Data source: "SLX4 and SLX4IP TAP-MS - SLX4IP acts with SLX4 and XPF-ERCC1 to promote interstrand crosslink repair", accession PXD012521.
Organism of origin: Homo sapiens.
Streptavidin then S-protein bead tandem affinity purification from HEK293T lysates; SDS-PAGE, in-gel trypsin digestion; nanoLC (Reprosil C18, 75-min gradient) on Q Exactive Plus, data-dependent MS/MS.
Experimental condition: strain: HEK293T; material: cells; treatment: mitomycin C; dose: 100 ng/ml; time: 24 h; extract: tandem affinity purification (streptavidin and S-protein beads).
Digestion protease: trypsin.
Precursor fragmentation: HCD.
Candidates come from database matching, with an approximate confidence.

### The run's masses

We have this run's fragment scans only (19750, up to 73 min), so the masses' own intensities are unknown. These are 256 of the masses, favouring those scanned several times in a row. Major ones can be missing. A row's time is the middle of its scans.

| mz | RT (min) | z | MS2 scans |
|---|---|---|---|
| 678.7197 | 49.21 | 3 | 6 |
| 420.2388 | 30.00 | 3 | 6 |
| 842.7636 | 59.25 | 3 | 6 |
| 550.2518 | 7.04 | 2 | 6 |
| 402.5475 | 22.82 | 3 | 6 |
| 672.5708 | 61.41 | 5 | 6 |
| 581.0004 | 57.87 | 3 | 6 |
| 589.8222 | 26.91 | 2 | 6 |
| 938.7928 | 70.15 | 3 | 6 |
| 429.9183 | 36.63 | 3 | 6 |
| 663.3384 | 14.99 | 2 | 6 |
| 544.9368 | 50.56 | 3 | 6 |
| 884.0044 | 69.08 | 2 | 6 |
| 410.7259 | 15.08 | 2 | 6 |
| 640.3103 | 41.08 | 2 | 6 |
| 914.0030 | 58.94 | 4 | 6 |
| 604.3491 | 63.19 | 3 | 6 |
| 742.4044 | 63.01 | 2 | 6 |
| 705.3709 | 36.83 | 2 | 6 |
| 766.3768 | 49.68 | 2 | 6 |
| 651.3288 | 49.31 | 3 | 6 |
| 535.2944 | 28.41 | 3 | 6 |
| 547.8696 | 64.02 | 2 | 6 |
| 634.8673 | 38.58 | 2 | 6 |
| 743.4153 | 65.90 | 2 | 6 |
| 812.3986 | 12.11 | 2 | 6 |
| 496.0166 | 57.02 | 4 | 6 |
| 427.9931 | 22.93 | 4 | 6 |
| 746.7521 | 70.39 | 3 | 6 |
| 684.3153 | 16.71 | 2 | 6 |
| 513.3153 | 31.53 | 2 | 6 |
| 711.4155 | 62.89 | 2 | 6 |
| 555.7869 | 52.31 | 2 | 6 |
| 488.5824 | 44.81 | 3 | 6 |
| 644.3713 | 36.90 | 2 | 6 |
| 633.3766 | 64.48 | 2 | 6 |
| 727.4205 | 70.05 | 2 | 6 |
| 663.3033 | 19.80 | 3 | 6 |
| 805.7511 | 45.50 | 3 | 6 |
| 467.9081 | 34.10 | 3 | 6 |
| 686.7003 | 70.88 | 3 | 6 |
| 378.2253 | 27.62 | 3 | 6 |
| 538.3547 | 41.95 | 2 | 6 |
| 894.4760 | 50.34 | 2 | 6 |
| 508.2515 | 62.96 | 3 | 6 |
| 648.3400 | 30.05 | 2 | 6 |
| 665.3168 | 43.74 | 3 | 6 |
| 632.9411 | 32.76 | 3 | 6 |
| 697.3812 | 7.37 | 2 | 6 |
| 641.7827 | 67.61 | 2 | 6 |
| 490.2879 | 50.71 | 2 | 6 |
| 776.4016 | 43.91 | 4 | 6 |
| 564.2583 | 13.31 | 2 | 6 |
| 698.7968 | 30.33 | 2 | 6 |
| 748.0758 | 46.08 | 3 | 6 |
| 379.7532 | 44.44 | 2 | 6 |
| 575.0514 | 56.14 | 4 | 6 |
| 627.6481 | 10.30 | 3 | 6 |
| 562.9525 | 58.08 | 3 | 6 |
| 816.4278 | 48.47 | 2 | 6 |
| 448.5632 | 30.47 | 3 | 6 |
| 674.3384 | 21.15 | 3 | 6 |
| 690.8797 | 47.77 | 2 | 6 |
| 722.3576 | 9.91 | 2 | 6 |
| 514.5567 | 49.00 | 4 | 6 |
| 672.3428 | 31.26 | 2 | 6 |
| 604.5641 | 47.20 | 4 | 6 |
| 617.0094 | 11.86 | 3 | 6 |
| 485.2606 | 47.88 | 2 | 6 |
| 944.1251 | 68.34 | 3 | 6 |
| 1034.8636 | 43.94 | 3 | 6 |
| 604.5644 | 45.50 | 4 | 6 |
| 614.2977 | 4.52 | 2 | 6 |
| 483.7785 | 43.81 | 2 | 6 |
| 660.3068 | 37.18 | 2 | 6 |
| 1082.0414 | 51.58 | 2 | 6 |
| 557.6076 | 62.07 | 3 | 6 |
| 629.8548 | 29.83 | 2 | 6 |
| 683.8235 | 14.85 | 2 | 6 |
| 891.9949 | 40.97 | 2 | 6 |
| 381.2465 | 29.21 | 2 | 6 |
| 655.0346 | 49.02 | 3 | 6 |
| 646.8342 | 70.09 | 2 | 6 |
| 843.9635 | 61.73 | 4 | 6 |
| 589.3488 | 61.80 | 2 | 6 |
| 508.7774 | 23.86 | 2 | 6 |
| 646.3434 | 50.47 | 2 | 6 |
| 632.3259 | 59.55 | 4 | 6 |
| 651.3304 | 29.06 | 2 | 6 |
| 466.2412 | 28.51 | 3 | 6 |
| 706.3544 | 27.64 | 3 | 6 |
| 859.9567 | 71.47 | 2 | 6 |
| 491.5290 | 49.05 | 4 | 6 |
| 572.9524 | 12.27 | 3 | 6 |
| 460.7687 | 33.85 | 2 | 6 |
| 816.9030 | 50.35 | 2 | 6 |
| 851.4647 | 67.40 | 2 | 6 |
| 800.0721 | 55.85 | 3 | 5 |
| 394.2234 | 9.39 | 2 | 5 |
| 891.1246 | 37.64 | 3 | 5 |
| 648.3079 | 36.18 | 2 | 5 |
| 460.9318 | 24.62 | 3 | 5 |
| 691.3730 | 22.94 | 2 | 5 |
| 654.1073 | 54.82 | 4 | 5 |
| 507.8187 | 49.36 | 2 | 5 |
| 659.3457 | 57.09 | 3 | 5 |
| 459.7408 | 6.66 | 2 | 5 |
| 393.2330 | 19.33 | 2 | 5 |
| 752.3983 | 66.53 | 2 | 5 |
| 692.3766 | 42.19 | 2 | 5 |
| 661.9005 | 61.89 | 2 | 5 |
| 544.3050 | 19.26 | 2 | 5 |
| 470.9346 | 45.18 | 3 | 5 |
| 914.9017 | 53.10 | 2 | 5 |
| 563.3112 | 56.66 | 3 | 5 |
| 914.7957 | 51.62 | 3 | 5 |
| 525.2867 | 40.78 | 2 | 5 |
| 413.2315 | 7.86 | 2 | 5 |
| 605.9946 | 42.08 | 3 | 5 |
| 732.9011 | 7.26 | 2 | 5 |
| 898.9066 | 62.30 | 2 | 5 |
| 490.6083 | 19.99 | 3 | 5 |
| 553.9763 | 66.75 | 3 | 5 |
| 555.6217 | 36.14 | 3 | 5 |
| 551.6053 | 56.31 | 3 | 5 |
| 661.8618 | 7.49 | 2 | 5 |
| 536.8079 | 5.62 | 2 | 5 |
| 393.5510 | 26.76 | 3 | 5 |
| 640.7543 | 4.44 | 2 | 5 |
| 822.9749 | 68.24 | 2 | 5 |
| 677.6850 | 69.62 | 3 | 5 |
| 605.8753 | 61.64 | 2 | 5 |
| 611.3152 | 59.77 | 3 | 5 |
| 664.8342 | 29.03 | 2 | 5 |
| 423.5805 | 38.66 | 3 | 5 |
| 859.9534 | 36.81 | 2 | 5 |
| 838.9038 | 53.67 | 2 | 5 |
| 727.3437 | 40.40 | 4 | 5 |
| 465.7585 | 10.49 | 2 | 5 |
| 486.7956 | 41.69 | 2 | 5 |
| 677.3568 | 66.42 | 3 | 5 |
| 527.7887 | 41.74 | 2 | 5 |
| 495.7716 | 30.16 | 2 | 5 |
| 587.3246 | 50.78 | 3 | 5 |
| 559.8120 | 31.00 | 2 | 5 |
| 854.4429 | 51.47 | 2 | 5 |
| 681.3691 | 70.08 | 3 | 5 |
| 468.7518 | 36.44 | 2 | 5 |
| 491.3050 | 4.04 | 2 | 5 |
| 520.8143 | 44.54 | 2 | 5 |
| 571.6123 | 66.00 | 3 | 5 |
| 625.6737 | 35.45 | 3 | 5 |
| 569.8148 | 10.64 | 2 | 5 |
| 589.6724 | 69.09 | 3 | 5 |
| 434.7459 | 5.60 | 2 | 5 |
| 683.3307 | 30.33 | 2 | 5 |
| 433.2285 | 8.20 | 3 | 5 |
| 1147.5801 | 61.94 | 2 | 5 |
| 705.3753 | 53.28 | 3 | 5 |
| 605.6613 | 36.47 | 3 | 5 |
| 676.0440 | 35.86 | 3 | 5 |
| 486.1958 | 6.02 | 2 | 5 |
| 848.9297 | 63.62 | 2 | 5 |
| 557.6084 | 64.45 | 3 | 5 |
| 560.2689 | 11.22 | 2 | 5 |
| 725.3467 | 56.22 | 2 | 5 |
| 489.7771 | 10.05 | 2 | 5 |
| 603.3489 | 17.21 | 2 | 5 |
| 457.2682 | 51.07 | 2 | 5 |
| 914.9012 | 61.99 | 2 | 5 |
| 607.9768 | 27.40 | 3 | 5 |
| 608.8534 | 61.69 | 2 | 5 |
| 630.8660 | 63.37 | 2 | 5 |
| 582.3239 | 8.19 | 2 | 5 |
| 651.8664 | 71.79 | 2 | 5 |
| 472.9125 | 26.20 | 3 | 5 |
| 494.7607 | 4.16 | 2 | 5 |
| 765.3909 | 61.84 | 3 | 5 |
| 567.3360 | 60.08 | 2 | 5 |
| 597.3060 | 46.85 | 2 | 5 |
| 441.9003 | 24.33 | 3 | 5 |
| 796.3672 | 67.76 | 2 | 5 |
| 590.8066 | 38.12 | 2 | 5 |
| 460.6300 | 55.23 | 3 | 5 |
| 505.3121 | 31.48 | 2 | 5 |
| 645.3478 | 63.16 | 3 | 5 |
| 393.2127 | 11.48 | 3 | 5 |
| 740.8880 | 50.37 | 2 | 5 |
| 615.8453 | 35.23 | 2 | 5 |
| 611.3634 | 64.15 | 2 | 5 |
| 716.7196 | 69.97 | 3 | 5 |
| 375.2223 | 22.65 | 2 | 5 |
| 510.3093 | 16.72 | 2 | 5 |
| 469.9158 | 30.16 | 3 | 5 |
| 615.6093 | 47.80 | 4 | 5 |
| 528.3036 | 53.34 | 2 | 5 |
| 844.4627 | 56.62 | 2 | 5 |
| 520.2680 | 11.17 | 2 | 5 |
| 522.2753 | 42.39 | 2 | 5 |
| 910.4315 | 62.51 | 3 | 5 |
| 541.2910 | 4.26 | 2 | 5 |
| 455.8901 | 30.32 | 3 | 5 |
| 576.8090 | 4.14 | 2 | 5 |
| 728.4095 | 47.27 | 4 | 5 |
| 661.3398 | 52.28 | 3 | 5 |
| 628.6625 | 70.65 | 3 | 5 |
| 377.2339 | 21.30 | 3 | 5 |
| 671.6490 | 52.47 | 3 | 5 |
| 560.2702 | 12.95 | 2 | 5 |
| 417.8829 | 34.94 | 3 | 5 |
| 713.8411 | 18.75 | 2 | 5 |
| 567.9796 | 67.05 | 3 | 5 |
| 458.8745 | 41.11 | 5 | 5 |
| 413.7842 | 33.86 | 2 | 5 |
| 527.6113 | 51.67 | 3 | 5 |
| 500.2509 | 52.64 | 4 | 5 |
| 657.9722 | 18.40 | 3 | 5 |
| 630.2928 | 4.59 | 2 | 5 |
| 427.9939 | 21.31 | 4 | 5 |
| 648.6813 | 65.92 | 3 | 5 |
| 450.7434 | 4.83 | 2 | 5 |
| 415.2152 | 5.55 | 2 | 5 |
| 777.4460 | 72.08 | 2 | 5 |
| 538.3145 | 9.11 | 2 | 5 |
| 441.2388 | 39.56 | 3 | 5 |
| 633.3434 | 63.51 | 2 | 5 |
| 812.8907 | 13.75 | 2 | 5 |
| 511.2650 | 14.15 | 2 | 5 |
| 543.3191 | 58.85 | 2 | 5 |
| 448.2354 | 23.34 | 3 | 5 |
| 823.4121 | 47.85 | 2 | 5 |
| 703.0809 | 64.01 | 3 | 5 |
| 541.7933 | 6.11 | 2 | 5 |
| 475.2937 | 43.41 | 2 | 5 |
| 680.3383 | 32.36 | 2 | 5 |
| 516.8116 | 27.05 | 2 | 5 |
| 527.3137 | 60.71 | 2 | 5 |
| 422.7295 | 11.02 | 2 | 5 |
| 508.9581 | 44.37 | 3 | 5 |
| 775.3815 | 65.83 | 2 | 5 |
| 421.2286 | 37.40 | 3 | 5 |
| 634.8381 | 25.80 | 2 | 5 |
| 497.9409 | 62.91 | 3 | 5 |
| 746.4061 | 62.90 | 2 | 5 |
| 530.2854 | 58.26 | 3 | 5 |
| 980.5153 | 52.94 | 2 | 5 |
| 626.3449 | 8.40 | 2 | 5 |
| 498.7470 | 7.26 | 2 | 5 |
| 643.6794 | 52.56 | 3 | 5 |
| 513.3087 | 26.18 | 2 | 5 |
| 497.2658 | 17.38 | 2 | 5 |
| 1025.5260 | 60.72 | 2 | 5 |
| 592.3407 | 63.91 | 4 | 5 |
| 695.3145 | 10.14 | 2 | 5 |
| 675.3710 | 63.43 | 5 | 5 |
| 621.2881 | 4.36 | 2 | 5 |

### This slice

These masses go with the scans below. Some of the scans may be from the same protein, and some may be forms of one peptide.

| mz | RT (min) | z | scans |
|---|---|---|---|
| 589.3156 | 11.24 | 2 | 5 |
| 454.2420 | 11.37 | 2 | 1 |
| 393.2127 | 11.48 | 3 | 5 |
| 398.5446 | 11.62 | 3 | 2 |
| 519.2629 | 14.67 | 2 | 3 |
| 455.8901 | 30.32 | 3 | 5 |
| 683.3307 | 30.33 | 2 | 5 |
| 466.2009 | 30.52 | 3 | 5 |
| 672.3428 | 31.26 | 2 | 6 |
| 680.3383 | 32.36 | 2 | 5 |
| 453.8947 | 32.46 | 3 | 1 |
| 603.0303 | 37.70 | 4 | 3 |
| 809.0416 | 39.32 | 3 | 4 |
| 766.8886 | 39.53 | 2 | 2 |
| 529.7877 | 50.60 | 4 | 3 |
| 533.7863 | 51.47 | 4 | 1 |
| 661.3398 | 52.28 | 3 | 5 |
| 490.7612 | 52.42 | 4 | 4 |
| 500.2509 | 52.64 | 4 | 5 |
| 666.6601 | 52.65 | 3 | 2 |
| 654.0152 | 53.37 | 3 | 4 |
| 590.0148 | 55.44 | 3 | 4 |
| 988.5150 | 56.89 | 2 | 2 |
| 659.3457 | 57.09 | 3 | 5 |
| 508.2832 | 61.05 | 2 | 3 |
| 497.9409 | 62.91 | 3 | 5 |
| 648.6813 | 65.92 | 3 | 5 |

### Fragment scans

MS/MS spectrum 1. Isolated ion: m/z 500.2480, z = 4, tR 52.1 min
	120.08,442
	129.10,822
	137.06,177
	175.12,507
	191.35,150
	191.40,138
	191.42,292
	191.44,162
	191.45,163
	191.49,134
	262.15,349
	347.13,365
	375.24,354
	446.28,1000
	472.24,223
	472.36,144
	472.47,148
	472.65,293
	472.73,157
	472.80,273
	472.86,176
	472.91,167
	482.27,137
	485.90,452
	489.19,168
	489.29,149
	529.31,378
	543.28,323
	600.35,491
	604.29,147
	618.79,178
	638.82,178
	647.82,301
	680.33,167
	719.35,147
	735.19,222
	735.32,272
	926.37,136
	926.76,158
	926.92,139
Best hit: KVDEAPSEDLLVAM[Oxidation]ALSR with a calcium ion in place of two protons (+37.947 Da); the site is not settled (confidence 35%) or something unlisted (confidence 65%)
From: Structure-specific endonuclease subunit SLX4 (SLX4, Q8IY92), if the peptide is right
Identified fragments: 175.12 = y1, 262.15 = y2, 375.24 = y3, 446.28 = y4, 472.24 = b4, 529.31 = y5-CH4SO, 543.28 = b5, 600.35 = y6-CH4SO, 926.92 = y17-NH3^2+

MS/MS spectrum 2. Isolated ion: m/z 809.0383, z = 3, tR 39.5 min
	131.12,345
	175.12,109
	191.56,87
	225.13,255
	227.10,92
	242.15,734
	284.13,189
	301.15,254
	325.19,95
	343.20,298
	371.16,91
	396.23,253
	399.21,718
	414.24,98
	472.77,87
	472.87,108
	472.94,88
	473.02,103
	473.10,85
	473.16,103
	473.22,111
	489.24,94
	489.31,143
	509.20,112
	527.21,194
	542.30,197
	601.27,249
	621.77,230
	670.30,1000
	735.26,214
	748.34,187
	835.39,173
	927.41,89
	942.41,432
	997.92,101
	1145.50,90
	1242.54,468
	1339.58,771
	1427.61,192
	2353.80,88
Best hit: LQTAQPEGSSSPP[Oxidation]M[Oxidation]FSFSDHSR (confidence 70%) or something unlisted (confidence 30%)
From: Structure-specific endonuclease subunit SLX4 (SLX4, Q8IY92), if the peptide is right
Identified fragments: 175.12 = y1, 225.13 = b2-NH3, 227.10 = internal PE, 242.15 = b2, 284.13 = internal PEG, 301.15 = internal QTA, 325.19 = b3-H2O, 343.20 = b3, 371.16 = internal PEGS, 396.23 = b4-H2O, 399.21 = y3, 414.24 = b4, 542.30 = b5, 601.27 = y5, 621.77 = y10^2+, 670.30 = y11^2+, 748.34 = y6, 942.41 = y17^2+, 997.92 = y18-NH3^2+, 1242.54 = y10, 1339.58 = y11

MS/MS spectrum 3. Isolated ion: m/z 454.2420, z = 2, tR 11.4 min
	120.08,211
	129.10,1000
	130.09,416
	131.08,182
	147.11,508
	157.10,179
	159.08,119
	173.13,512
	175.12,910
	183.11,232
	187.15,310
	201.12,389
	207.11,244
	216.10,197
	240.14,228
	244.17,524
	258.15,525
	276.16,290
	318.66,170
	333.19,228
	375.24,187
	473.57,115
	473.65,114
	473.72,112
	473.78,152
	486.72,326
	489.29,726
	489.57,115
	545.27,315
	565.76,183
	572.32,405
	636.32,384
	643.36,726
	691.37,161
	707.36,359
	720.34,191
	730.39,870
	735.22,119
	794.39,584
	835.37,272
Best hit: LSAM[Oxidation]NVTR (confidence 99%)
From: Structure-specific endonuclease subunit SLX4 (SLX4, Q8IY92)
Identified fragments: 173.13 = a2, 175.12 = y1, 183.11 = b2-H2O, 201.12 = b2, 244.17 = a3, 318.66 = y5^2+, 375.24 = y3, 489.29 = y4, 572.32 = y5-CH4SO, 636.32 = y5, 643.36 = y6-CH4SO, 707.36 = y6, 730.39 = y7-CH4SO, 794.39 = y7

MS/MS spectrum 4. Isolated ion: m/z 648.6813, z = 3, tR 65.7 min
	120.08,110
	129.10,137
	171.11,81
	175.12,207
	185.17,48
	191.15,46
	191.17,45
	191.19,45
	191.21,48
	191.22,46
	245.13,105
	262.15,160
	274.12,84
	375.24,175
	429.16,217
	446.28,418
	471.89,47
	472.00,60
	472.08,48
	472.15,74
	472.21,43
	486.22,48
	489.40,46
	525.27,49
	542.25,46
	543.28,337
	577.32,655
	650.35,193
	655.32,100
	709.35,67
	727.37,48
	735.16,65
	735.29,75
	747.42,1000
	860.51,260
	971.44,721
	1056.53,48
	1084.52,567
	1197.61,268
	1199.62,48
Best hit: KVDEAPSEDLLVAMALSR (confidence 99%)
From: Structure-specific endonuclease subunit SLX4 (SLX4, Q8IY92)
Identified fragments: 171.11 = internal VA, 175.12 = y1, 245.13 = y2-NH3, 262.15 = y2, 274.12 = internal AMA, 375.24 = y3, 429.16 = internal PSED, 446.28 = y4, 486.22 = b9^2+, 525.27 = b5-H2O, 543.28 = b5, 577.32 = y5, 709.35 = b7-H2O, 727.37 = b7, 747.42 = y7, 860.51 = y8, 971.44 = b9, 1056.53 = a10, 1084.52 = b10, 1197.61 = b11

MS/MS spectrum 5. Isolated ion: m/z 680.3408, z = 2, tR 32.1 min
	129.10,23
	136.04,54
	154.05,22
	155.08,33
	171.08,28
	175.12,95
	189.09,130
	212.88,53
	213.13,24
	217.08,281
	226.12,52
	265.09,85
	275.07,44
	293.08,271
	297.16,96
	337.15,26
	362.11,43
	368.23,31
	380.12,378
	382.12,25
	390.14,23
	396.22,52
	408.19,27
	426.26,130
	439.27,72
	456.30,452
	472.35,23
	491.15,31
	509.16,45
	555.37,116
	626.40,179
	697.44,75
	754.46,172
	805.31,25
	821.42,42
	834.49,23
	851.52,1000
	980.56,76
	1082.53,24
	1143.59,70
Best hit: SEM[Dioxidation]EPGAAVPALR (confidence 90%)
From: Structure-specific endonuclease subunit SLX4 (SLX4, Q8IY92)
Identified fragments: 155.08 = internal PG, 175.12 = y1, 189.09 = a2, 217.08 = b2, 226.12 = internal PGA, 265.09 = internal EM[Dioxidation]-CO, 275.07 = internal EM[Dioxidation]-H2O, 293.08 = internal EM[Dioxidation], 297.16 = internal PGAA, 362.11 = b3-H2O, 380.12 = b3, 390.14 = internal M[Dioxidation]EP, 396.22 = internal PGAAV, 426.26 = y9^2+, 439.27 = y4-NH3, 456.30 = y4, 491.15 = b4-H2O, 509.16 = b4, 555.37 = y5, 626.40 = y6, 697.44 = y7, 754.46 = y8, 805.31 = b8, 834.49 = y9-NH3, 851.52 = y9, 980.56 = y10, 1143.59 = y11

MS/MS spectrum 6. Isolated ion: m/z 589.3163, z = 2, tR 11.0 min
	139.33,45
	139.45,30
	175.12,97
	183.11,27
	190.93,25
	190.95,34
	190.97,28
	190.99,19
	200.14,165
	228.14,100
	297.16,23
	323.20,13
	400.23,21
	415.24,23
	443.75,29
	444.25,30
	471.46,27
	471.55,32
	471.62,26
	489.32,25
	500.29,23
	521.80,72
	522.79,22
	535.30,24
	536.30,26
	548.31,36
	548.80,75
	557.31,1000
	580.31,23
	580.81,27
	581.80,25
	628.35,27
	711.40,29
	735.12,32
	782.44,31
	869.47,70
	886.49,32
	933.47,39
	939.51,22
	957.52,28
Best hit: NLSAM[Oxidation]NVTRR (confidence 90%)
From: Structure-specific endonuclease subunit SLX4 (SLX4, Q8IY92)
Identified fragments: 175.12 = y1, 200.14 = a2, 228.14 = b2, 297.16 = b3-H2O, 323.20 = y5^2+, 415.24 = y3-NH3, 580.31 = parent-H2O^2+, 580.81 = parent-NH3^2+, 628.35 = y5-NH3, 886.49 = y8-CH4SO, 933.47 = y8-NH3, 939.51 = b9-CH4SO

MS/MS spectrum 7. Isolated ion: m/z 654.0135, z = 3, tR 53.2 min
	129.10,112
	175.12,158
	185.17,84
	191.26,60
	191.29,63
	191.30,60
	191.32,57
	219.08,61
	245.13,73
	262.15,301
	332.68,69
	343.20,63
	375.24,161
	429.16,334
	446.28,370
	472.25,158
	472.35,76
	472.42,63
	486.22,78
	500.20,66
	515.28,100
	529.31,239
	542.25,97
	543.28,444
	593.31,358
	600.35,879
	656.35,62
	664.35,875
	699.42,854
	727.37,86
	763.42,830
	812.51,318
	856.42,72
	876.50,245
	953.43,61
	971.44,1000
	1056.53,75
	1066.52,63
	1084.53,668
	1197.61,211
Against scan 4, the neutral mass is about 16.00 Da heavier. Recurring here: scan 4's b9, b9^2+, b10, b11, y1, y2, y3 and y4. Moved by the same mass: scan 4's y5 to 593.31, y7 to 763.42, y8 to 876.50.
Best hit: KVDEAPSEDLLVAM[Oxidation]ALSR (confidence 99%)
From: Structure-specific endonuclease subunit SLX4 (SLX4, Q8IY92)
Identified fragments: 175.12 = y1, 219.08 = internal AM[Oxidation], 245.13 = y2-NH3, 262.15 = y2, 332.68 = y6^2+, 343.20 = b3, 375.24 = y3, 429.16 = internal PSED, 446.28 = y4, 472.25 = b4, 486.22 = b9^2+, 515.28 = a5, 529.31 = y5-CH4SO, 542.25 = internal PSEDL, 543.28 = b5, 593.31 = y5, 600.35 = y6-CH4SO, 664.35 = y6, 699.42 = y7-CH4SO, 727.37 = b7, 763.42 = y7, 812.51 = y8-CH4SO, 856.42 = b8, 876.50 = y8, 953.43 = b9-H2O, 971.44 = b9, 1056.53 = a10, 1066.52 = b10-H2O, 1084.53 = b10, 1197.61 = b11

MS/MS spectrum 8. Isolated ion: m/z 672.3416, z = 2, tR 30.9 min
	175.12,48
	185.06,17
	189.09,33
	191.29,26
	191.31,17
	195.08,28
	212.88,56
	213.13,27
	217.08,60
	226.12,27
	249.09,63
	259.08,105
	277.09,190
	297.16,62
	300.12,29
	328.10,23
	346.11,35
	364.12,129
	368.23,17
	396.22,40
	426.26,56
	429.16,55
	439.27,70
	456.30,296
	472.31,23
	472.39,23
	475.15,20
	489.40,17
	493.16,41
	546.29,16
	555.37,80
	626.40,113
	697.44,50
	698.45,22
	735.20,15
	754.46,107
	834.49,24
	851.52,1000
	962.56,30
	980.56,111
Against scan 5, the neutral mass is about 16.00 Da lighter. Recurring here: that scan's y4, y5, y6, y7, y8, y9, y9^2+ and y10. Moved by the same mass: that scan's b3 to 364.12, b4 to 493.16.
Best hit: SEM[Oxidation]EPGAAVPALR (confidence 99%)
From: Structure-specific endonuclease subunit SLX4 (SLX4, Q8IY92)
Identified fragments: 175.12 = y1, 189.09 = a2, 217.08 = b2, 226.12 = internal PGA, 249.09 = internal EM[Oxidation]-CO, 259.08 = internal EM[Oxidation]-H2O, 277.09 = internal EM[Oxidation], 297.16 = internal PGAA, 300.12 = b3-CH4SO, 346.11 = b3-H2O, 364.12 = b3, 426.26 = y9^2+, 429.16 = b4-CH4SO, 439.27 = y4-NH3, 456.30 = y4, 475.15 = b4-H2O, 493.16 = b4, 555.37 = y5, 626.40 = y6, 697.44 = y7, 754.46 = y8, 834.49 = y9-NH3, 851.52 = y9, 962.56 = y10-H2O, 980.56 = y10

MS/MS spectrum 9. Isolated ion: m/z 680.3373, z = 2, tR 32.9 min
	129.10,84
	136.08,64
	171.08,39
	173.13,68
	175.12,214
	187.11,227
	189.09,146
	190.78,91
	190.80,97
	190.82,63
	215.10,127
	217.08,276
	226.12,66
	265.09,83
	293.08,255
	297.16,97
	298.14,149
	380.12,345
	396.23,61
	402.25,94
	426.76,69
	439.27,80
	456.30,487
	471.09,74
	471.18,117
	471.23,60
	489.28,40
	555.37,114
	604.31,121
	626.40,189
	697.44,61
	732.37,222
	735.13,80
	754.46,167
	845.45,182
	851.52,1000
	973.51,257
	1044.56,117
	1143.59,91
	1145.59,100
Same precursor as scan 5. Recurring here: scan 5's y1, y4, y5, y6, y7, y8, y9 and y11.
Best hit: SEM[Dioxidation]EPGAAVPALR (confidence 90%)
From: Structure-specific endonuclease subunit SLX4 (SLX4, Q8IY92)
Identified fragments: 175.12 = y1, 189.09 = a2, 217.08 = b2, 226.12 = internal PGA, 265.09 = internal EM[Dioxidation]-CO, 293.08 = internal EM[Dioxidation], 297.16 = internal PGAA, 380.12 = b3, 396.23 = internal PGAAV, 439.27 = y4-NH3, 456.30 = y4, 555.37 = y5, 626.40 = y6, 697.44 = y7, 754.46 = y8, 851.52 = y9, 1143.59 = y11

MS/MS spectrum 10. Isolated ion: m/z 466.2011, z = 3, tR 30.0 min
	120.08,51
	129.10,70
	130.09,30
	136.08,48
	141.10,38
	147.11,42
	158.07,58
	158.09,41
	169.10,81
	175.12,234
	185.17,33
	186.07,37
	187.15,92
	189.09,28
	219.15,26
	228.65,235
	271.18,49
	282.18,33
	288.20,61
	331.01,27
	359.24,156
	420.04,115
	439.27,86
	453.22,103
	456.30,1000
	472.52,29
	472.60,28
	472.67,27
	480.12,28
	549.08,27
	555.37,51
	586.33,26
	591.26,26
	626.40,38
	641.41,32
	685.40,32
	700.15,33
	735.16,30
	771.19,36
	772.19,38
Compared with scan 8, the neutral mass is about 52.91 Da heavier. Recurring here: scan 8's y1, y4, y5 and y6.
Best hit: SEMEP[Oxidation]GAAVPALR, carrying an iron(III) ion in place of three protons (+52.911 Da) at an undetermined site (confidence 60%) or SEM[Oxidation]EPGAAVPALR and an iron(III) ion in place of three protons (+52.911 Da), position not fixed by the fragments (confidence 25%)
The peaks do not settle the modification site.
From: Structure-specific endonuclease subunit SLX4 (SLX4, Q8IY92)
Identified fragments (first sequence): 141.10 = internal PA-CO, 158.09 = y1-NH3, 169.10 = internal PA, 175.12 = y1, 228.65 = y4^2+, 271.18 = y2-NH3, 282.18 = internal PAL, 288.20 = y2, 359.24 = y3, 439.27 = y4-NH3, 456.30 = y4, 555.37 = y5, 626.40 = y6, 700.15 = b6, 771.19 = b7

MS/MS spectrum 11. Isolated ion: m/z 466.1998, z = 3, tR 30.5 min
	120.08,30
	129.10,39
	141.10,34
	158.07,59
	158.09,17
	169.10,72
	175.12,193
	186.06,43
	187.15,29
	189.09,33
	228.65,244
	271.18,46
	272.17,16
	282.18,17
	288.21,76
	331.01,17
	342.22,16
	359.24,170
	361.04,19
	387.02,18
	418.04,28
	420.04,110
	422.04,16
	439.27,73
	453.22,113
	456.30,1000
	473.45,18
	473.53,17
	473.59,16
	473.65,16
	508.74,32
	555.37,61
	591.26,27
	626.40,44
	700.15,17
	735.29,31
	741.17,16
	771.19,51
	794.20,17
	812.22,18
Compared with scan 8, the neutral mass is about 52.91 Da heavier. Recurring here: that scan's y1, y4, y5 and y6.
Best hit: SEMEP[Oxidation]GAAVPALR + an iron(III) ion in place of three protons (+52.911 Da) (site open) (confidence 60%) or SEM[Oxidation]EPGAAVPALR, carrying an iron(III) ion in place of three protons (+52.911 Da) at an undetermined site (confidence 30%)
The peaks do not settle the modification site.
From: Structure-specific endonuclease subunit SLX4 (SLX4, Q8IY92)
Identified fragments (first sequence): 141.10 = internal PA-CO, 158.09 = y1-NH3, 169.10 = internal PA, 175.12 = y1, 228.65 = y4^2+, 271.18 = y2-NH3, 282.18 = internal PAL, 288.21 = y2, 342.22 = y3-NH3, 359.24 = y3, 439.27 = y4-NH3, 456.30 = y4, 555.37 = y5, 626.40 = y6, 700.15 = b6, 771.19 = b7

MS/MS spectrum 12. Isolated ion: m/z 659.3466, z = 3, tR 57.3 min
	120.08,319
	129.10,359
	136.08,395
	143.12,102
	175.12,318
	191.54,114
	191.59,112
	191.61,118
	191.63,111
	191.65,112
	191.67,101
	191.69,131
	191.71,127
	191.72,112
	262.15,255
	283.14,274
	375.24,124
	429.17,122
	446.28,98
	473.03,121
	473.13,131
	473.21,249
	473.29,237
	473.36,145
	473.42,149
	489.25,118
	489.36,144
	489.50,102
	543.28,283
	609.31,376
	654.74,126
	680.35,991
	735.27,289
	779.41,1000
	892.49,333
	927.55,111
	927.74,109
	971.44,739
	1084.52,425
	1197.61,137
Against scan 4, the neutral mass is about 32.00 Da heavier. The peaks in common include scan 4's b5, b9, b10, b11, y1, y2, y3 and y4. Moved by the same mass: that scan's y5 to 609.31, y7 to 779.41, y8 to 892.49.
Best hit: KVDEAPSEDLLVAM[Dioxidation]ALSR (confidence 90%)
From: Structure-specific endonuclease subunit SLX4 (SLX4, Q8IY92)
Identified fragments: 175.12 = y1, 262.15 = y2, 375.24 = y3, 429.17 = internal PSED, 446.28 = y4, 543.28 = b5, 609.31 = y5, 680.35 = y6, 779.41 = y7, 892.49 = y8, 971.44 = b9, 1084.52 = b10, 1197.61 = b11

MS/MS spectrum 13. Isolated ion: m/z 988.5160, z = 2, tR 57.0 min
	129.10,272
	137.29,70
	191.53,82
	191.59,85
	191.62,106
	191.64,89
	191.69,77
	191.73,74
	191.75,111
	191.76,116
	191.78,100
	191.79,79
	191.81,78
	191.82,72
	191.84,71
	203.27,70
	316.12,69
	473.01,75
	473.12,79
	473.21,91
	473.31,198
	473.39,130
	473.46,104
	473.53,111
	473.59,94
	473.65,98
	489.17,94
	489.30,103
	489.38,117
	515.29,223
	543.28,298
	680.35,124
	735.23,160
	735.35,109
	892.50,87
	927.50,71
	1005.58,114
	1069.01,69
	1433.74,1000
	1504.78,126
Best hit: KVDEAPSEDLLVAM[Dioxidation]ALSR (confidence 35%) or something unlisted (confidence 65%)
From: Structure-specific endonuclease subunit SLX4 (SLX4, Q8IY92), if the peptide is right
Identified fragments: 316.12 = internal DEA, 515.29 = a5, 543.28 = b5, 680.35 = y6, 892.50 = y8, 1005.58 = y9, 1433.74 = y13, 1504.78 = y14

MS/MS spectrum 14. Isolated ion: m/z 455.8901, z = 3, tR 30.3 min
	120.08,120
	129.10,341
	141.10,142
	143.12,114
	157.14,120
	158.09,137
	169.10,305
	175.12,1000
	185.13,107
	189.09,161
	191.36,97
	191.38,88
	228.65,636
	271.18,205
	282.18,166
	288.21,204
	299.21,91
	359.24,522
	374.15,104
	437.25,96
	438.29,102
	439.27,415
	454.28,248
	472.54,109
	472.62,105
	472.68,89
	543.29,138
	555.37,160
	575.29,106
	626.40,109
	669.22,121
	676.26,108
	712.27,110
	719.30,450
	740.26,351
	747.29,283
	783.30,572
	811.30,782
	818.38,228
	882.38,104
Best hit: SEMEP[Oxidation]GAAVPALR with a sodium ion in place of a proton (+21.982 Da); the site is not settled (confidence 50%) or SEM[Oxidation]EPGAAVPALR + a sodium ion in place of a proton (+21.982 Da) (site open) (confidence 40%)
The peaks do not settle the modification site.
From: Structure-specific endonuclease subunit SLX4 (SLX4, Q8IY92)
Identified fragments (first sequence): 141.10 = internal PA-CO, 157.14 = internal AL-CO, 158.09 = y1-NH3, 169.10 = internal PA, 175.12 = y1, 185.13 = internal AL, 189.09 = a2, 228.65 = y4^2+, 271.18 = y2-NH3, 282.18 = internal PAL, 288.21 = y2, 359.24 = y3, 438.29 = y4-H2O, 439.27 = y4-NH3, 555.37 = y5, 575.29 = y11^2+, 626.40 = y6, 669.22 = b6, 712.27 = a7, 740.26 = b7, 783.30 = a8, 811.30 = b8

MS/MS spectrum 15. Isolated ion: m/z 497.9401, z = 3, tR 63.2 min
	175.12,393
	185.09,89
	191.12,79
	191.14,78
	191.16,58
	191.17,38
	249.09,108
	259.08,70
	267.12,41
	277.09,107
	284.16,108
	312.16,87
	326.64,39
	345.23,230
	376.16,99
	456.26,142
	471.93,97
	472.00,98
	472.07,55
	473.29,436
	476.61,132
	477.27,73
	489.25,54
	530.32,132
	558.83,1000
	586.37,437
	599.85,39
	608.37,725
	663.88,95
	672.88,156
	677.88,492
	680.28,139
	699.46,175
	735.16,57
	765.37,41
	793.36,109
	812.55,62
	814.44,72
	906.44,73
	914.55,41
Best hit: no confident match

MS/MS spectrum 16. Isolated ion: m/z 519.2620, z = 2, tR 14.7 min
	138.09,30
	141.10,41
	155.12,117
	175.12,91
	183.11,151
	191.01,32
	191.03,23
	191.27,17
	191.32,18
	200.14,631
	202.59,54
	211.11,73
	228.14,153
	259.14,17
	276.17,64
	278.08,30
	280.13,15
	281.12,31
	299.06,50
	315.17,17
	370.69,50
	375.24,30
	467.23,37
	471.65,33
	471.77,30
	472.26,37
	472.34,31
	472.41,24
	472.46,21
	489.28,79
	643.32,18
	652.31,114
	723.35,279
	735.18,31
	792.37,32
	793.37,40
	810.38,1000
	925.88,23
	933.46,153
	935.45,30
Against scan 3, this peptide measures about 130.04 Da heavier. Shared peaks include that scan's y1, y3 and y4.
Best hit: NLSAM[Dioxidation]NVTR (confidence 90%)
From: Structure-specific endonuclease subunit SLX4 (SLX4, Q8IY92)
Identified fragments: 175.12 = y1, 200.14 = a2, 211.11 = b2-NH3, 228.14 = b2, 259.14 = y2-NH3, 276.17 = y2, 278.08 = internal M[Dioxidation]N, 315.17 = b3, 375.24 = y3, 472.26 = y4-NH3, 489.28 = y4, 652.31 = y5, 723.35 = y6, 792.37 = y7-H2O, 810.38 = y7

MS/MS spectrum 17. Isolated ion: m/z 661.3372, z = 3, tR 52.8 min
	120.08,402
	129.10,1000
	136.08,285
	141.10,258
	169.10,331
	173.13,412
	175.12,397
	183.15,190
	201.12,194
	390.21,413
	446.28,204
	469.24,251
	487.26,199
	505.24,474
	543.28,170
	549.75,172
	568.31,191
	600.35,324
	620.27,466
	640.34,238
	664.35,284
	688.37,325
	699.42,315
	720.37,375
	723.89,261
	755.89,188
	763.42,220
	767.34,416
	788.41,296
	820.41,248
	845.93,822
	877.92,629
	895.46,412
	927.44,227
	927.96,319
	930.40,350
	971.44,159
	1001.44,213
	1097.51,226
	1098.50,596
Relative to scan 7, this peptide measures about 21.97 Da heavier. Shared peaks include that scan's b5, y1, y4, y6 and y7.
Best hit: KVDEAPSEDLLVAM[Oxidation]ALSR with a sodium ion in place of a proton (+21.982 Da); the site is not settled (confidence 90%)
From: Structure-specific endonuclease subunit SLX4 (SLX4, Q8IY92)
Identified fragments: 175.12 = y1, 446.28 = y4, 543.28 = b5, 600.35 = y6-CH4SO, 640.34 = b6, 664.35 = y6, 688.37 = y13-CH4SO^2+, 699.42 = y7-CH4SO, 720.37 = y13^2+, 723.89 = y14-CH4SO^2+, 755.89 = y14^2+, 763.42 = y7, 788.41 = y15-CH4SO^2+, 820.41 = y15^2+, 845.93 = y16-CH4SO^2+, 877.92 = y16^2+

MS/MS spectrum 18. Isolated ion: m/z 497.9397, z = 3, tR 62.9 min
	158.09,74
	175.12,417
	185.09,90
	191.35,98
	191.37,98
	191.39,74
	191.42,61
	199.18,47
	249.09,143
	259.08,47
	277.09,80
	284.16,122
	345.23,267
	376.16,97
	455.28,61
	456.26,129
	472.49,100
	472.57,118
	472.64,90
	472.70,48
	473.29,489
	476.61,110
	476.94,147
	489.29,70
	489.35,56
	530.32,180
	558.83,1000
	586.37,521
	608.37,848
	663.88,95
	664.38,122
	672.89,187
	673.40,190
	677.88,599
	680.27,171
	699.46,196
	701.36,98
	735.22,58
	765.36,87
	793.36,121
Best hit: unassigned

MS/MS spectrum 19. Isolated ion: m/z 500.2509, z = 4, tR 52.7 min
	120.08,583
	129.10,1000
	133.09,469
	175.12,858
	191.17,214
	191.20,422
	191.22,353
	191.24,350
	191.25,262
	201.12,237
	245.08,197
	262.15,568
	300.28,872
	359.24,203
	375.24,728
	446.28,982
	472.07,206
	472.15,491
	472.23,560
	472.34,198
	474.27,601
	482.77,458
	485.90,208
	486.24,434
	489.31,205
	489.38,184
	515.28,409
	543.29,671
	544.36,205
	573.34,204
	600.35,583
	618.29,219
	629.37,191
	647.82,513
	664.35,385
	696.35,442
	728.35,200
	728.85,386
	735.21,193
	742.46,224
Best hit: KVDEAPSEDLLVAM[Oxidation]ALSR plus a potassium ion in place of a proton (+37.956 Da), site not determined (confidence 40%) or something unlisted (confidence 60%)
From: Structure-specific endonuclease subunit SLX4 (SLX4, Q8IY92), if the peptide is right
Identified fragments: 175.12 = y1, 262.15 = y2, 375.24 = y3, 446.28 = y4, 543.29 = b5, 600.35 = y6-CH4SO, 618.29 = b11^2+, 664.35 = y6, 728.35 = y13^2+

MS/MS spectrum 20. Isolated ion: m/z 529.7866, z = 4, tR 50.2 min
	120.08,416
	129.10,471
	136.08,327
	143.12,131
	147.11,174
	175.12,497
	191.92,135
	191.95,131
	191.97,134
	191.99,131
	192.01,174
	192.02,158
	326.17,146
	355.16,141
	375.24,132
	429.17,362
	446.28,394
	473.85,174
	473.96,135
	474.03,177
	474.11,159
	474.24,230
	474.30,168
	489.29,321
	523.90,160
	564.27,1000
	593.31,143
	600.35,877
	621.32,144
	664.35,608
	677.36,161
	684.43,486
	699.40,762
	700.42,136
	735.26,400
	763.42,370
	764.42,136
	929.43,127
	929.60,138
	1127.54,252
Against scan 7, the neutral mass is about 156.10 Da heavier. The peaks in common include scan 7's y1, y3, y4, y5, y6 and y7. Shifted by that mass, divided by the ion's charge: scan 7's b9 to 1127.54 (b10 here), b9^2+ to 564.27 (b10^2+ here).
Best hit: RKVDEAPSEDLLVAM[Oxidation]ALSR (confidence 90%)
From: Structure-specific endonuclease subunit SLX4 (SLX4, Q8IY92)
Identified fragments: 175.12 = y1, 375.24 = y3, 429.17 = internal PSED, 446.28 = y4, 564.27 = b10^2+, 593.31 = y5, 600.35 = y6-CH4SO, 664.35 = y6, 677.36 = b12^2+, 763.42 = y7, 1127.54 = b10

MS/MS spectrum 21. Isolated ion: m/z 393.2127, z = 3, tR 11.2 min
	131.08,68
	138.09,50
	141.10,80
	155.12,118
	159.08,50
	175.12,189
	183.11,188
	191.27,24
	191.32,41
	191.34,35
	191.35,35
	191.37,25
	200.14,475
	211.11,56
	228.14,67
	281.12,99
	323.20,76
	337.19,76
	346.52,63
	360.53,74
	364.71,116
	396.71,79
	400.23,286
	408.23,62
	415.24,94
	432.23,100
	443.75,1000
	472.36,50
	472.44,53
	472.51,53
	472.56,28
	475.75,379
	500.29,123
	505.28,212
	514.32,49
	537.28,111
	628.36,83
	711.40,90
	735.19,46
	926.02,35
The same neutral mass as scan 6, in a different charge state and at about the same time. Recurring here: scan 6's b2, y1 and y5^2+.
Best hit: NLSAM[Oxidation]NVTRR (confidence 99%)
From: Structure-specific endonuclease subunit SLX4 (SLX4, Q8IY92)
Identified fragments: 175.12 = y1, 200.14 = a2, 211.11 = b2-NH3, 228.14 = b2, 323.20 = y5^2+, 364.71 = y6-CH4SO^2+, 396.71 = y6^2+, 400.23 = y7-CH4SO^2+, 415.24 = y3-NH3, 432.23 = y7^2+, 443.75 = y8-CH4SO^2+, 475.75 = y8^2+, 514.32 = y4-NH3, 628.36 = y5-NH3

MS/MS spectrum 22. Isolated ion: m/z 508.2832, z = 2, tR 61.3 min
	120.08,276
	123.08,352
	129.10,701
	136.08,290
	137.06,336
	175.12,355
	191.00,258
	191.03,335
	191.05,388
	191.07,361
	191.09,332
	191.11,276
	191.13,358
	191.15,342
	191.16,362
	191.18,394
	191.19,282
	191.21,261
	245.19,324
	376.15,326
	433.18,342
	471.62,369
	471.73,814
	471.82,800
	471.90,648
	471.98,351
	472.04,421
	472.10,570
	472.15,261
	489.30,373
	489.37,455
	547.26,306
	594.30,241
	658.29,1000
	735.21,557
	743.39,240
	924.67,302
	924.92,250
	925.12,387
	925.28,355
Best hit: M[Oxidation]EVGPQLLL (confidence 65%) or something unlisted (confidence 35%)
From: Structure-specific endonuclease subunit SLX4 (SLX4, Q8IY92), if the peptide is right
Identified fragments: 245.19 = y2, 376.15 = b3, 433.18 = b4, 658.29 = b6

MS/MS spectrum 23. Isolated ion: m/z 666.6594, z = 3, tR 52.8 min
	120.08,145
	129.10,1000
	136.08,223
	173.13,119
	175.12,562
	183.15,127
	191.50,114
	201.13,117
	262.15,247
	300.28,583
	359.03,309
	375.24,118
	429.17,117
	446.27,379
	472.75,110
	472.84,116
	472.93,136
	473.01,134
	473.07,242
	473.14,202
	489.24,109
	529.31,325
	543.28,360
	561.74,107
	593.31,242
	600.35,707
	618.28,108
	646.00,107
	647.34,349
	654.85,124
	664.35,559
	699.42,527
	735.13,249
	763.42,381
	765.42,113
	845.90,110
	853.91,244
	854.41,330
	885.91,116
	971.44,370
Against scan 7, the neutral mass is about 37.94 Da heavier. Shared peaks include that scan's b5, y1, y2, y3, y4, y5, y6 and y7.
Best hit: KVDEAPSEDLLVAM[Oxidation]ALSR plus a calcium ion in place of two protons (+37.947 Da), site not determined (confidence 90%)
From: Structure-specific endonuclease subunit SLX4 (SLX4, Q8IY92)
Identified fragments: 175.12 = y1, 262.15 = y2, 375.24 = y3, 446.27 = y4, 529.31 = y5-CH4SO, 543.28 = b5, 561.74 = b10^2+, 593.31 = y5, 600.35 = y6-CH4SO, 618.28 = b11^2+, 664.35 = y6, 699.42 = y7-CH4SO, 763.42 = y7, 853.91 = y16-CH4SO^2+, 854.41 = y16-CH4SO^2+ 13C, 885.91 = y16^2+

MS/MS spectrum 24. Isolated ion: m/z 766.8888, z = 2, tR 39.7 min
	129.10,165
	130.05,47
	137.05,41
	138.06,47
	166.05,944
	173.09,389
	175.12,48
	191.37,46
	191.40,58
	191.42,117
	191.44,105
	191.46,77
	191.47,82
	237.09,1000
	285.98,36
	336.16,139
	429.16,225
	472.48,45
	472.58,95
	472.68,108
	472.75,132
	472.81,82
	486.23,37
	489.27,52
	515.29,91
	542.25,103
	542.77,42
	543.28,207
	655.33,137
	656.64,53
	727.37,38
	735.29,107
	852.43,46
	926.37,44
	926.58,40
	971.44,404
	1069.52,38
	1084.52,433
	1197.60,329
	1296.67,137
Against scan 7, the neutral mass is about 427.26 Da lighter. Shared peaks include scan 7's b5, b7, b9, b9^2+, b10 and b11. Shifted by that mass: scan 7's y5 to 166.05 (y1 here), y6 to 237.09 (y2 here), y7 to 336.16 (y3 here).
Best hit: KVDEAPSEDLLVAM[Oxidation] (confidence 99%)
From: Structure-specific endonuclease subunit SLX4 (SLX4, Q8IY92)
Identified fragments: 166.05 = y1, 173.09 = y2-CH4SO, 237.09 = y2, 336.16 = y3, 429.16 = internal PSED, 486.23 = b9^2+, 542.25 = internal PSEDL, 542.77 = b10^2+, 543.28 = b5, 655.33 = internal PSEDLL, 727.37 = b7, 971.44 = b9, 1084.52 = b10, 1197.60 = b11, 1296.67 = b12

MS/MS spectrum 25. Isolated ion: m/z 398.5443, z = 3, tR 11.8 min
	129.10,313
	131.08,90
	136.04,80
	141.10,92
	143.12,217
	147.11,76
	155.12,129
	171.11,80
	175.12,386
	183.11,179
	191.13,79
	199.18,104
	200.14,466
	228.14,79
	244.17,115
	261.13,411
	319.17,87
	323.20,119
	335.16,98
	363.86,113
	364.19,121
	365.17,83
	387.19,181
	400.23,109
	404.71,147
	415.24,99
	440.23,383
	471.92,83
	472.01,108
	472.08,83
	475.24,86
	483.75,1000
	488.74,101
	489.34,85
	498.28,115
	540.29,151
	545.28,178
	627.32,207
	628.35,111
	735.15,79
Against scan 6, the neutral mass is about 15.99 Da heavier. Recurring here: that scan's b2, y1 and y5^2+.
Best hit: NLSAM[Dioxidation]NVTRR (confidence 90%)
From: Structure-specific endonuclease subunit SLX4 (SLX4, Q8IY92)
Identified fragments: 175.12 = y1, 200.14 = a2, 228.14 = b2, 323.20 = y5^2+, 404.71 = y6^2+, 415.24 = y3-NH3, 440.23 = y7^2+, 475.24 = y8-NH3^2+, 483.75 = y8^2+, 540.29 = y9^2+

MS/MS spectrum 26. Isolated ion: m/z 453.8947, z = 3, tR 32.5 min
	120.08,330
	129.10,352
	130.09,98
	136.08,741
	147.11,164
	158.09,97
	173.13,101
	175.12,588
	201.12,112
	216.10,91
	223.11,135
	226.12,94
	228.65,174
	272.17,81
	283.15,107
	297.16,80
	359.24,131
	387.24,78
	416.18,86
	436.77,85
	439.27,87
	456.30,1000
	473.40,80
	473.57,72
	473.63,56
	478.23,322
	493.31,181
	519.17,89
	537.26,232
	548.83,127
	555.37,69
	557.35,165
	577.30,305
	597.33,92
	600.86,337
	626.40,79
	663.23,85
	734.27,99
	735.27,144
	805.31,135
The same neutral mass as scan 9, in a different charge state and at about the same time. Recurring here: scan 9's y1, y4, y5 and y6.
Best hit: SEM[Dioxidation]EPGAAVPALR (confidence 85%) or something unlisted (confidence 15%)
From: Structure-specific endonuclease subunit SLX4 (SLX4, Q8IY92)
Identified fragments: 158.09 = y1-NH3, 175.12 = y1, 226.12 = internal PGA, 228.65 = y4^2+, 297.16 = internal PGAA, 359.24 = y3, 439.27 = y4-NH3, 456.30 = y4, 555.37 = y5, 626.40 = y6, 663.23 = b6, 734.27 = b7, 805.31 = b8

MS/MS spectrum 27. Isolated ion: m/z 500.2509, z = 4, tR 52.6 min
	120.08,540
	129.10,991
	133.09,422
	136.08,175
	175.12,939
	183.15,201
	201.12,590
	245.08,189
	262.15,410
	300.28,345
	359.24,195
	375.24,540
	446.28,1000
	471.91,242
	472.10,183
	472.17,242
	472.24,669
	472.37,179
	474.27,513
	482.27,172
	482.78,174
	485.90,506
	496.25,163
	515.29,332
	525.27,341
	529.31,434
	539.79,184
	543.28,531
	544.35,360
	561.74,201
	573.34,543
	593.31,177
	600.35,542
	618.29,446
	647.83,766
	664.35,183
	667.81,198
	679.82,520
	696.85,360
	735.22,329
Relative to scan 7, the neutral mass is about 37.96 Da heavier. The peaks in common include scan 7's b4, b5, y1, y2, y3, y4, y5 and y6.
Best hit: KVDEAPSEDLLVAM[Oxidation]ALSR plus a potassium ion in place of a proton (+37.956 Da), site not determined (confidence 90%)
From: Structure-specific endonuclease subunit SLX4 (SLX4, Q8IY92)
Identified fragments: 175.12 = y1, 262.15 = y2, 375.24 = y3, 446.28 = y4, 472.24 = b4, 515.29 = a5, 525.27 = b5-H2O, 529.31 = y5-CH4SO, 543.28 = b5, 593.31 = y5, 600.35 = y6-CH4SO, 618.29 = b11^2+, 647.83 = y12-CH4SO^2+, 664.35 = y6, 679.82 = y12^2+

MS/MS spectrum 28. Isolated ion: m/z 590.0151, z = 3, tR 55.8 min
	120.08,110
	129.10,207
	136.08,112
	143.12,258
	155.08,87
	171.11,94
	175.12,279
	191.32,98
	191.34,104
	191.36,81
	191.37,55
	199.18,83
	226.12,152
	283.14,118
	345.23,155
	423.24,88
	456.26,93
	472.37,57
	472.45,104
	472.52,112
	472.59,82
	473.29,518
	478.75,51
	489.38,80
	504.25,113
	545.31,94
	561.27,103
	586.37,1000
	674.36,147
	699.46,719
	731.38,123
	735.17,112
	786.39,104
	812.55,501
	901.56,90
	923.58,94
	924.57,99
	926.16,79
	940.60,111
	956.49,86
Best hit: AVKM[Oxidation]EVGPQLLLQAVR (confidence 99%)
From: Structure-specific endonuclease subunit SLX4 (SLX4, Q8IY92)
Identified fragments: 143.12 = a2, 155.08 = internal GP, 171.11 = b2, 175.12 = y1, 226.12 = internal PQ, 283.14 = internal GPQ, 345.23 = y3, 456.26 = y4-NH3, 473.29 = y4, 478.75 = b9^2+, 504.25 = internal VKM[Oxidation]E, 586.37 = y5, 674.36 = b6, 699.46 = y6, 731.38 = b7, 812.55 = y7, 923.58 = y8-NH3, 940.60 = y8, 956.49 = b9

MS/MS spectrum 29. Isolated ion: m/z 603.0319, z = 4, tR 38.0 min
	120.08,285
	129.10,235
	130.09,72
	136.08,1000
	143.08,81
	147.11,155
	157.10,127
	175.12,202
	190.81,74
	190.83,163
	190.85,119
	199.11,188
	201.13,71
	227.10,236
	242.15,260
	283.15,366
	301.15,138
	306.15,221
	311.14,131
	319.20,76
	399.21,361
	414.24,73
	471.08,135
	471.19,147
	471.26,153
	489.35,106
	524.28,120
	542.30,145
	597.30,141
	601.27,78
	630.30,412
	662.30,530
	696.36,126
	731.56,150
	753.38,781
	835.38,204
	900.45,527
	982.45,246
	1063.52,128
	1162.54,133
Best hit: LQTAQPEGSSSPPM[Oxidation]FSFSDHSR (confidence 90%)
From: Structure-specific endonuclease subunit SLX4 (SLX4, Q8IY92)
Identified fragments: 120.08 = imm(F), 175.12 = y1, 242.15 = b2, 301.15 = internal QTA, 399.21 = y3, 414.24 = b4, 524.28 = b5-H2O, 542.30 = b5, 601.27 = y5, 630.30 = y11-CH4SO^2+, 662.30 = y11^2+, 835.38 = y7, 982.45 = y8, 1162.54 = y10-CH4SO

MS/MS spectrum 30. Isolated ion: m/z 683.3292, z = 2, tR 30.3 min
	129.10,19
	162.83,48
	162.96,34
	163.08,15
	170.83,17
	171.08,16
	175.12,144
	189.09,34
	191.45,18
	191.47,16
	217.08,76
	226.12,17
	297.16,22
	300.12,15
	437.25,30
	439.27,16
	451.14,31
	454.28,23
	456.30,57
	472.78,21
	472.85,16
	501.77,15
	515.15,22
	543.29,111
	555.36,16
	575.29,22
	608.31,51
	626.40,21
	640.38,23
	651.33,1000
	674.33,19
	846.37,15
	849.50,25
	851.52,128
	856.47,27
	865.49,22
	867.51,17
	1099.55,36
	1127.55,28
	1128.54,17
Against scan 8, this peptide measures about 21.98 Da heavier. The peaks in common include that scan's b2, y1, y4, y5, y6 and y9. Shifted by that mass: that scan's b4 to 515.15.
Best hit: SEM[Oxidation]EPGAAVPALR + a sodium ion in place of a proton (+21.982 Da) (site open) (confidence 90%)
From: Structure-specific endonuclease subunit SLX4 (SLX4, Q8IY92)
Identified fragments: 175.12 = y1, 189.09 = a2, 217.08 = b2, 226.12 = internal PGA, 297.16 = internal PGAA, 300.12 = b3-CH4SO, 439.27 = y4-NH3, 451.14 = b4-CH4SO, 456.30 = y4, 501.77 = y10^2+, 515.15 = b4, 543.29 = y11-CH4SO^2+, 555.36 = y5, 575.29 = y11^2+, 626.40 = y6, 651.33 = parent-CH4SO^2+, 674.33 = parent-H2O^2+, 846.37 = b9-CH4SO, 851.52 = y9

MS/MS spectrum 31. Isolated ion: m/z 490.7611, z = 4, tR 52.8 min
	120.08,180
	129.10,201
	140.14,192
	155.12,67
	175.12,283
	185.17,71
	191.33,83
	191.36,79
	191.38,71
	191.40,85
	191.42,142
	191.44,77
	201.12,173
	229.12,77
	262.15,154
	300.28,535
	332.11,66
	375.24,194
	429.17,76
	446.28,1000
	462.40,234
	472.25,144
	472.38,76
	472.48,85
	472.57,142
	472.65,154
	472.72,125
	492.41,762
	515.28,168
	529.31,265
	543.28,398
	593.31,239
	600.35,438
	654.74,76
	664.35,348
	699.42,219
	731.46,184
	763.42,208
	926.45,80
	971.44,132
The same neutral mass as scan 7, in a different charge state and at about the same time. Recurring here: scan 7's b9, y1, y2, y3, y4, y5, y6 and y7.
Best hit: KVDEAPSEDLLVAM[Oxidation]ALSR (confidence 99%)
From: Structure-specific endonuclease subunit SLX4 (SLX4, Q8IY92)
Identified fragments: 175.12 = y1, 262.15 = y2, 332.11 = internal SED, 375.24 = y3, 429.17 = internal PSED, 446.28 = y4, 472.25 = b4, 515.28 = a5, 529.31 = y5-CH4SO, 543.28 = b5, 593.31 = y5, 600.35 = y6-CH4SO, 664.35 = y6, 699.42 = y7-CH4SO, 763.42 = y7, 971.44 = b9

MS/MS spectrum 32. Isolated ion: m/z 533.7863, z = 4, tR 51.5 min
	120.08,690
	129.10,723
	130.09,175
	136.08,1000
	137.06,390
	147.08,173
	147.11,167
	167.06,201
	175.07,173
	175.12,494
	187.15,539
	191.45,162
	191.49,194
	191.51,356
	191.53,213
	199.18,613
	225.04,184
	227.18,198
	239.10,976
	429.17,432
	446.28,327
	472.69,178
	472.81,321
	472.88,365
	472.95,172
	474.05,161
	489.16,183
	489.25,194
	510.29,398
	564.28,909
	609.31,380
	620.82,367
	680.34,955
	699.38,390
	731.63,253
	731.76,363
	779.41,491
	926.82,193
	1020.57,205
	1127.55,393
Best hit: RKVDEAPSEDLLVAM[Dioxidation]ALSR (confidence 40%) or something unlisted (confidence 60%)
From: Structure-specific endonuclease subunit SLX4 (SLX4, Q8IY92), if the peptide is right
Identified fragments: 175.12 = y1, 429.17 = internal PSED, 446.28 = y4, 564.28 = b10^2+, 609.31 = y5, 620.82 = b11^2+, 680.34 = y6, 699.38 = b6, 779.41 = y7, 1127.55 = b10

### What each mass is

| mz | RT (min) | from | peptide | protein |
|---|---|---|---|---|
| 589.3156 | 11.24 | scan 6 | NLSAM[Oxidation]NVTRR | SLX4 |
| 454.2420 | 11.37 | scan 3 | LSAM[Oxidation]NVTR | SLX4 |
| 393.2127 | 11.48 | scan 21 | NLSAM[Oxidation]NVTRR | SLX4 |
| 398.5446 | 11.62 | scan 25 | NLSAM[Dioxidation]NVTRR | SLX4 |
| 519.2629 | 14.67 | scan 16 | NLSAM[Dioxidation]NVTR | SLX4 |
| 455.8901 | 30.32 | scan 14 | SEMEP[Oxidation]GAAVPALR plus a sodium ion in place of a proton (+21.982 Da), site not determined (site uncertain) | SLX4 |
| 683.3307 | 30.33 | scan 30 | SEM[Oxidation]EPGAAVPALR with a sodium ion in place of a proton (+21.982 Da) (unlocalised) | SLX4 |
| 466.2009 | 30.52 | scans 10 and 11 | SEMEP[Oxidation]GAAVPALR with an iron(III) ion in place of three protons (+52.911 Da); the site is not settled (site uncertain) | SLX4 |
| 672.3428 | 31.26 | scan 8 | SEM[Oxidation]EPGAAVPALR | SLX4 |
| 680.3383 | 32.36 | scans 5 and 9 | SEM[Dioxidation]EPGAAVPALR | SLX4 |
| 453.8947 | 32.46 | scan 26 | SEM[Dioxidation]EPGAAVPALR | SLX4 |
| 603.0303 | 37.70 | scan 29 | LQTAQPEGSSSPPM[Oxidation]FSFSDHSR | SLX4 |
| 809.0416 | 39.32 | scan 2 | LQTAQPEGSSSPP[Oxidation]M[Oxidation]FSFSDHSR (uncertain) | SLX4, if the peptide is right |
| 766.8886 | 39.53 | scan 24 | KVDEAPSEDLLVAM[Oxidation] | SLX4 |
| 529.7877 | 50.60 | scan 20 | RKVDEAPSEDLLVAM[Oxidation]ALSR | SLX4 |
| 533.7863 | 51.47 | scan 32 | RKVDEAPSEDLLVAM[Dioxidation]ALSR (only a guess) | SLX4, if the peptide is right |
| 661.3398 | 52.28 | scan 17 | KVDEAPSEDLLVAM[Oxidation]ALSR + a sodium ion in place of a proton (+21.982 Da) (site open) | SLX4 |
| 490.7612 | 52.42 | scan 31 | KVDEAPSEDLLVAM[Oxidation]ALSR | SLX4 |
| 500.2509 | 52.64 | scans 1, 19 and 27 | KVDEAPSEDLLVAM[Oxidation]ALSR, carrying a potassium ion in place of a proton (+37.956 Da) at an undetermined site | SLX4 |
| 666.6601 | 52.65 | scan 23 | KVDEAPSEDLLVAM[Oxidation]ALSR and a calcium ion in place of two protons (+37.947 Da), position not fixed by the fragments | SLX4 |
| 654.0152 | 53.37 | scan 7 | KVDEAPSEDLLVAM[Oxidation]ALSR | SLX4 |
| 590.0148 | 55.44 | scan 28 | AVKM[Oxidation]EVGPQLLLQAVR | SLX4 |
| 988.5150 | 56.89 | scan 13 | KVDEAPSEDLLVAM[Dioxidation]ALSR (only a guess) | SLX4, if the peptide is right |
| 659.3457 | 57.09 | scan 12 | KVDEAPSEDLLVAM[Dioxidation]ALSR | SLX4 |
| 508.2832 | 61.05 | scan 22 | M[Oxidation]EVGPQLLL (uncertain) | SLX4, if the peptide is right |
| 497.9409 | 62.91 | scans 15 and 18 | unknown | - |
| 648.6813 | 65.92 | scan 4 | KVDEAPSEDLLVAMALSR | SLX4 |

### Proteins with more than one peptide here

- Scans 3, 4, 5, 6, 7, 8, 9, 10, 11, 12, 14, 16, 17, 20, 21, 23, 24, 25, 26, 27, 28, 29, 30 and 31: 9 peptides of Structure-specific endonuclease subunit SLX4 (SLX4, Q8IY92). These scans cover residues 302-311, 357-394 and 411-442 of its 1834 residues. Scans 1, 2, 13, 19, 22 and 32 may belong here too.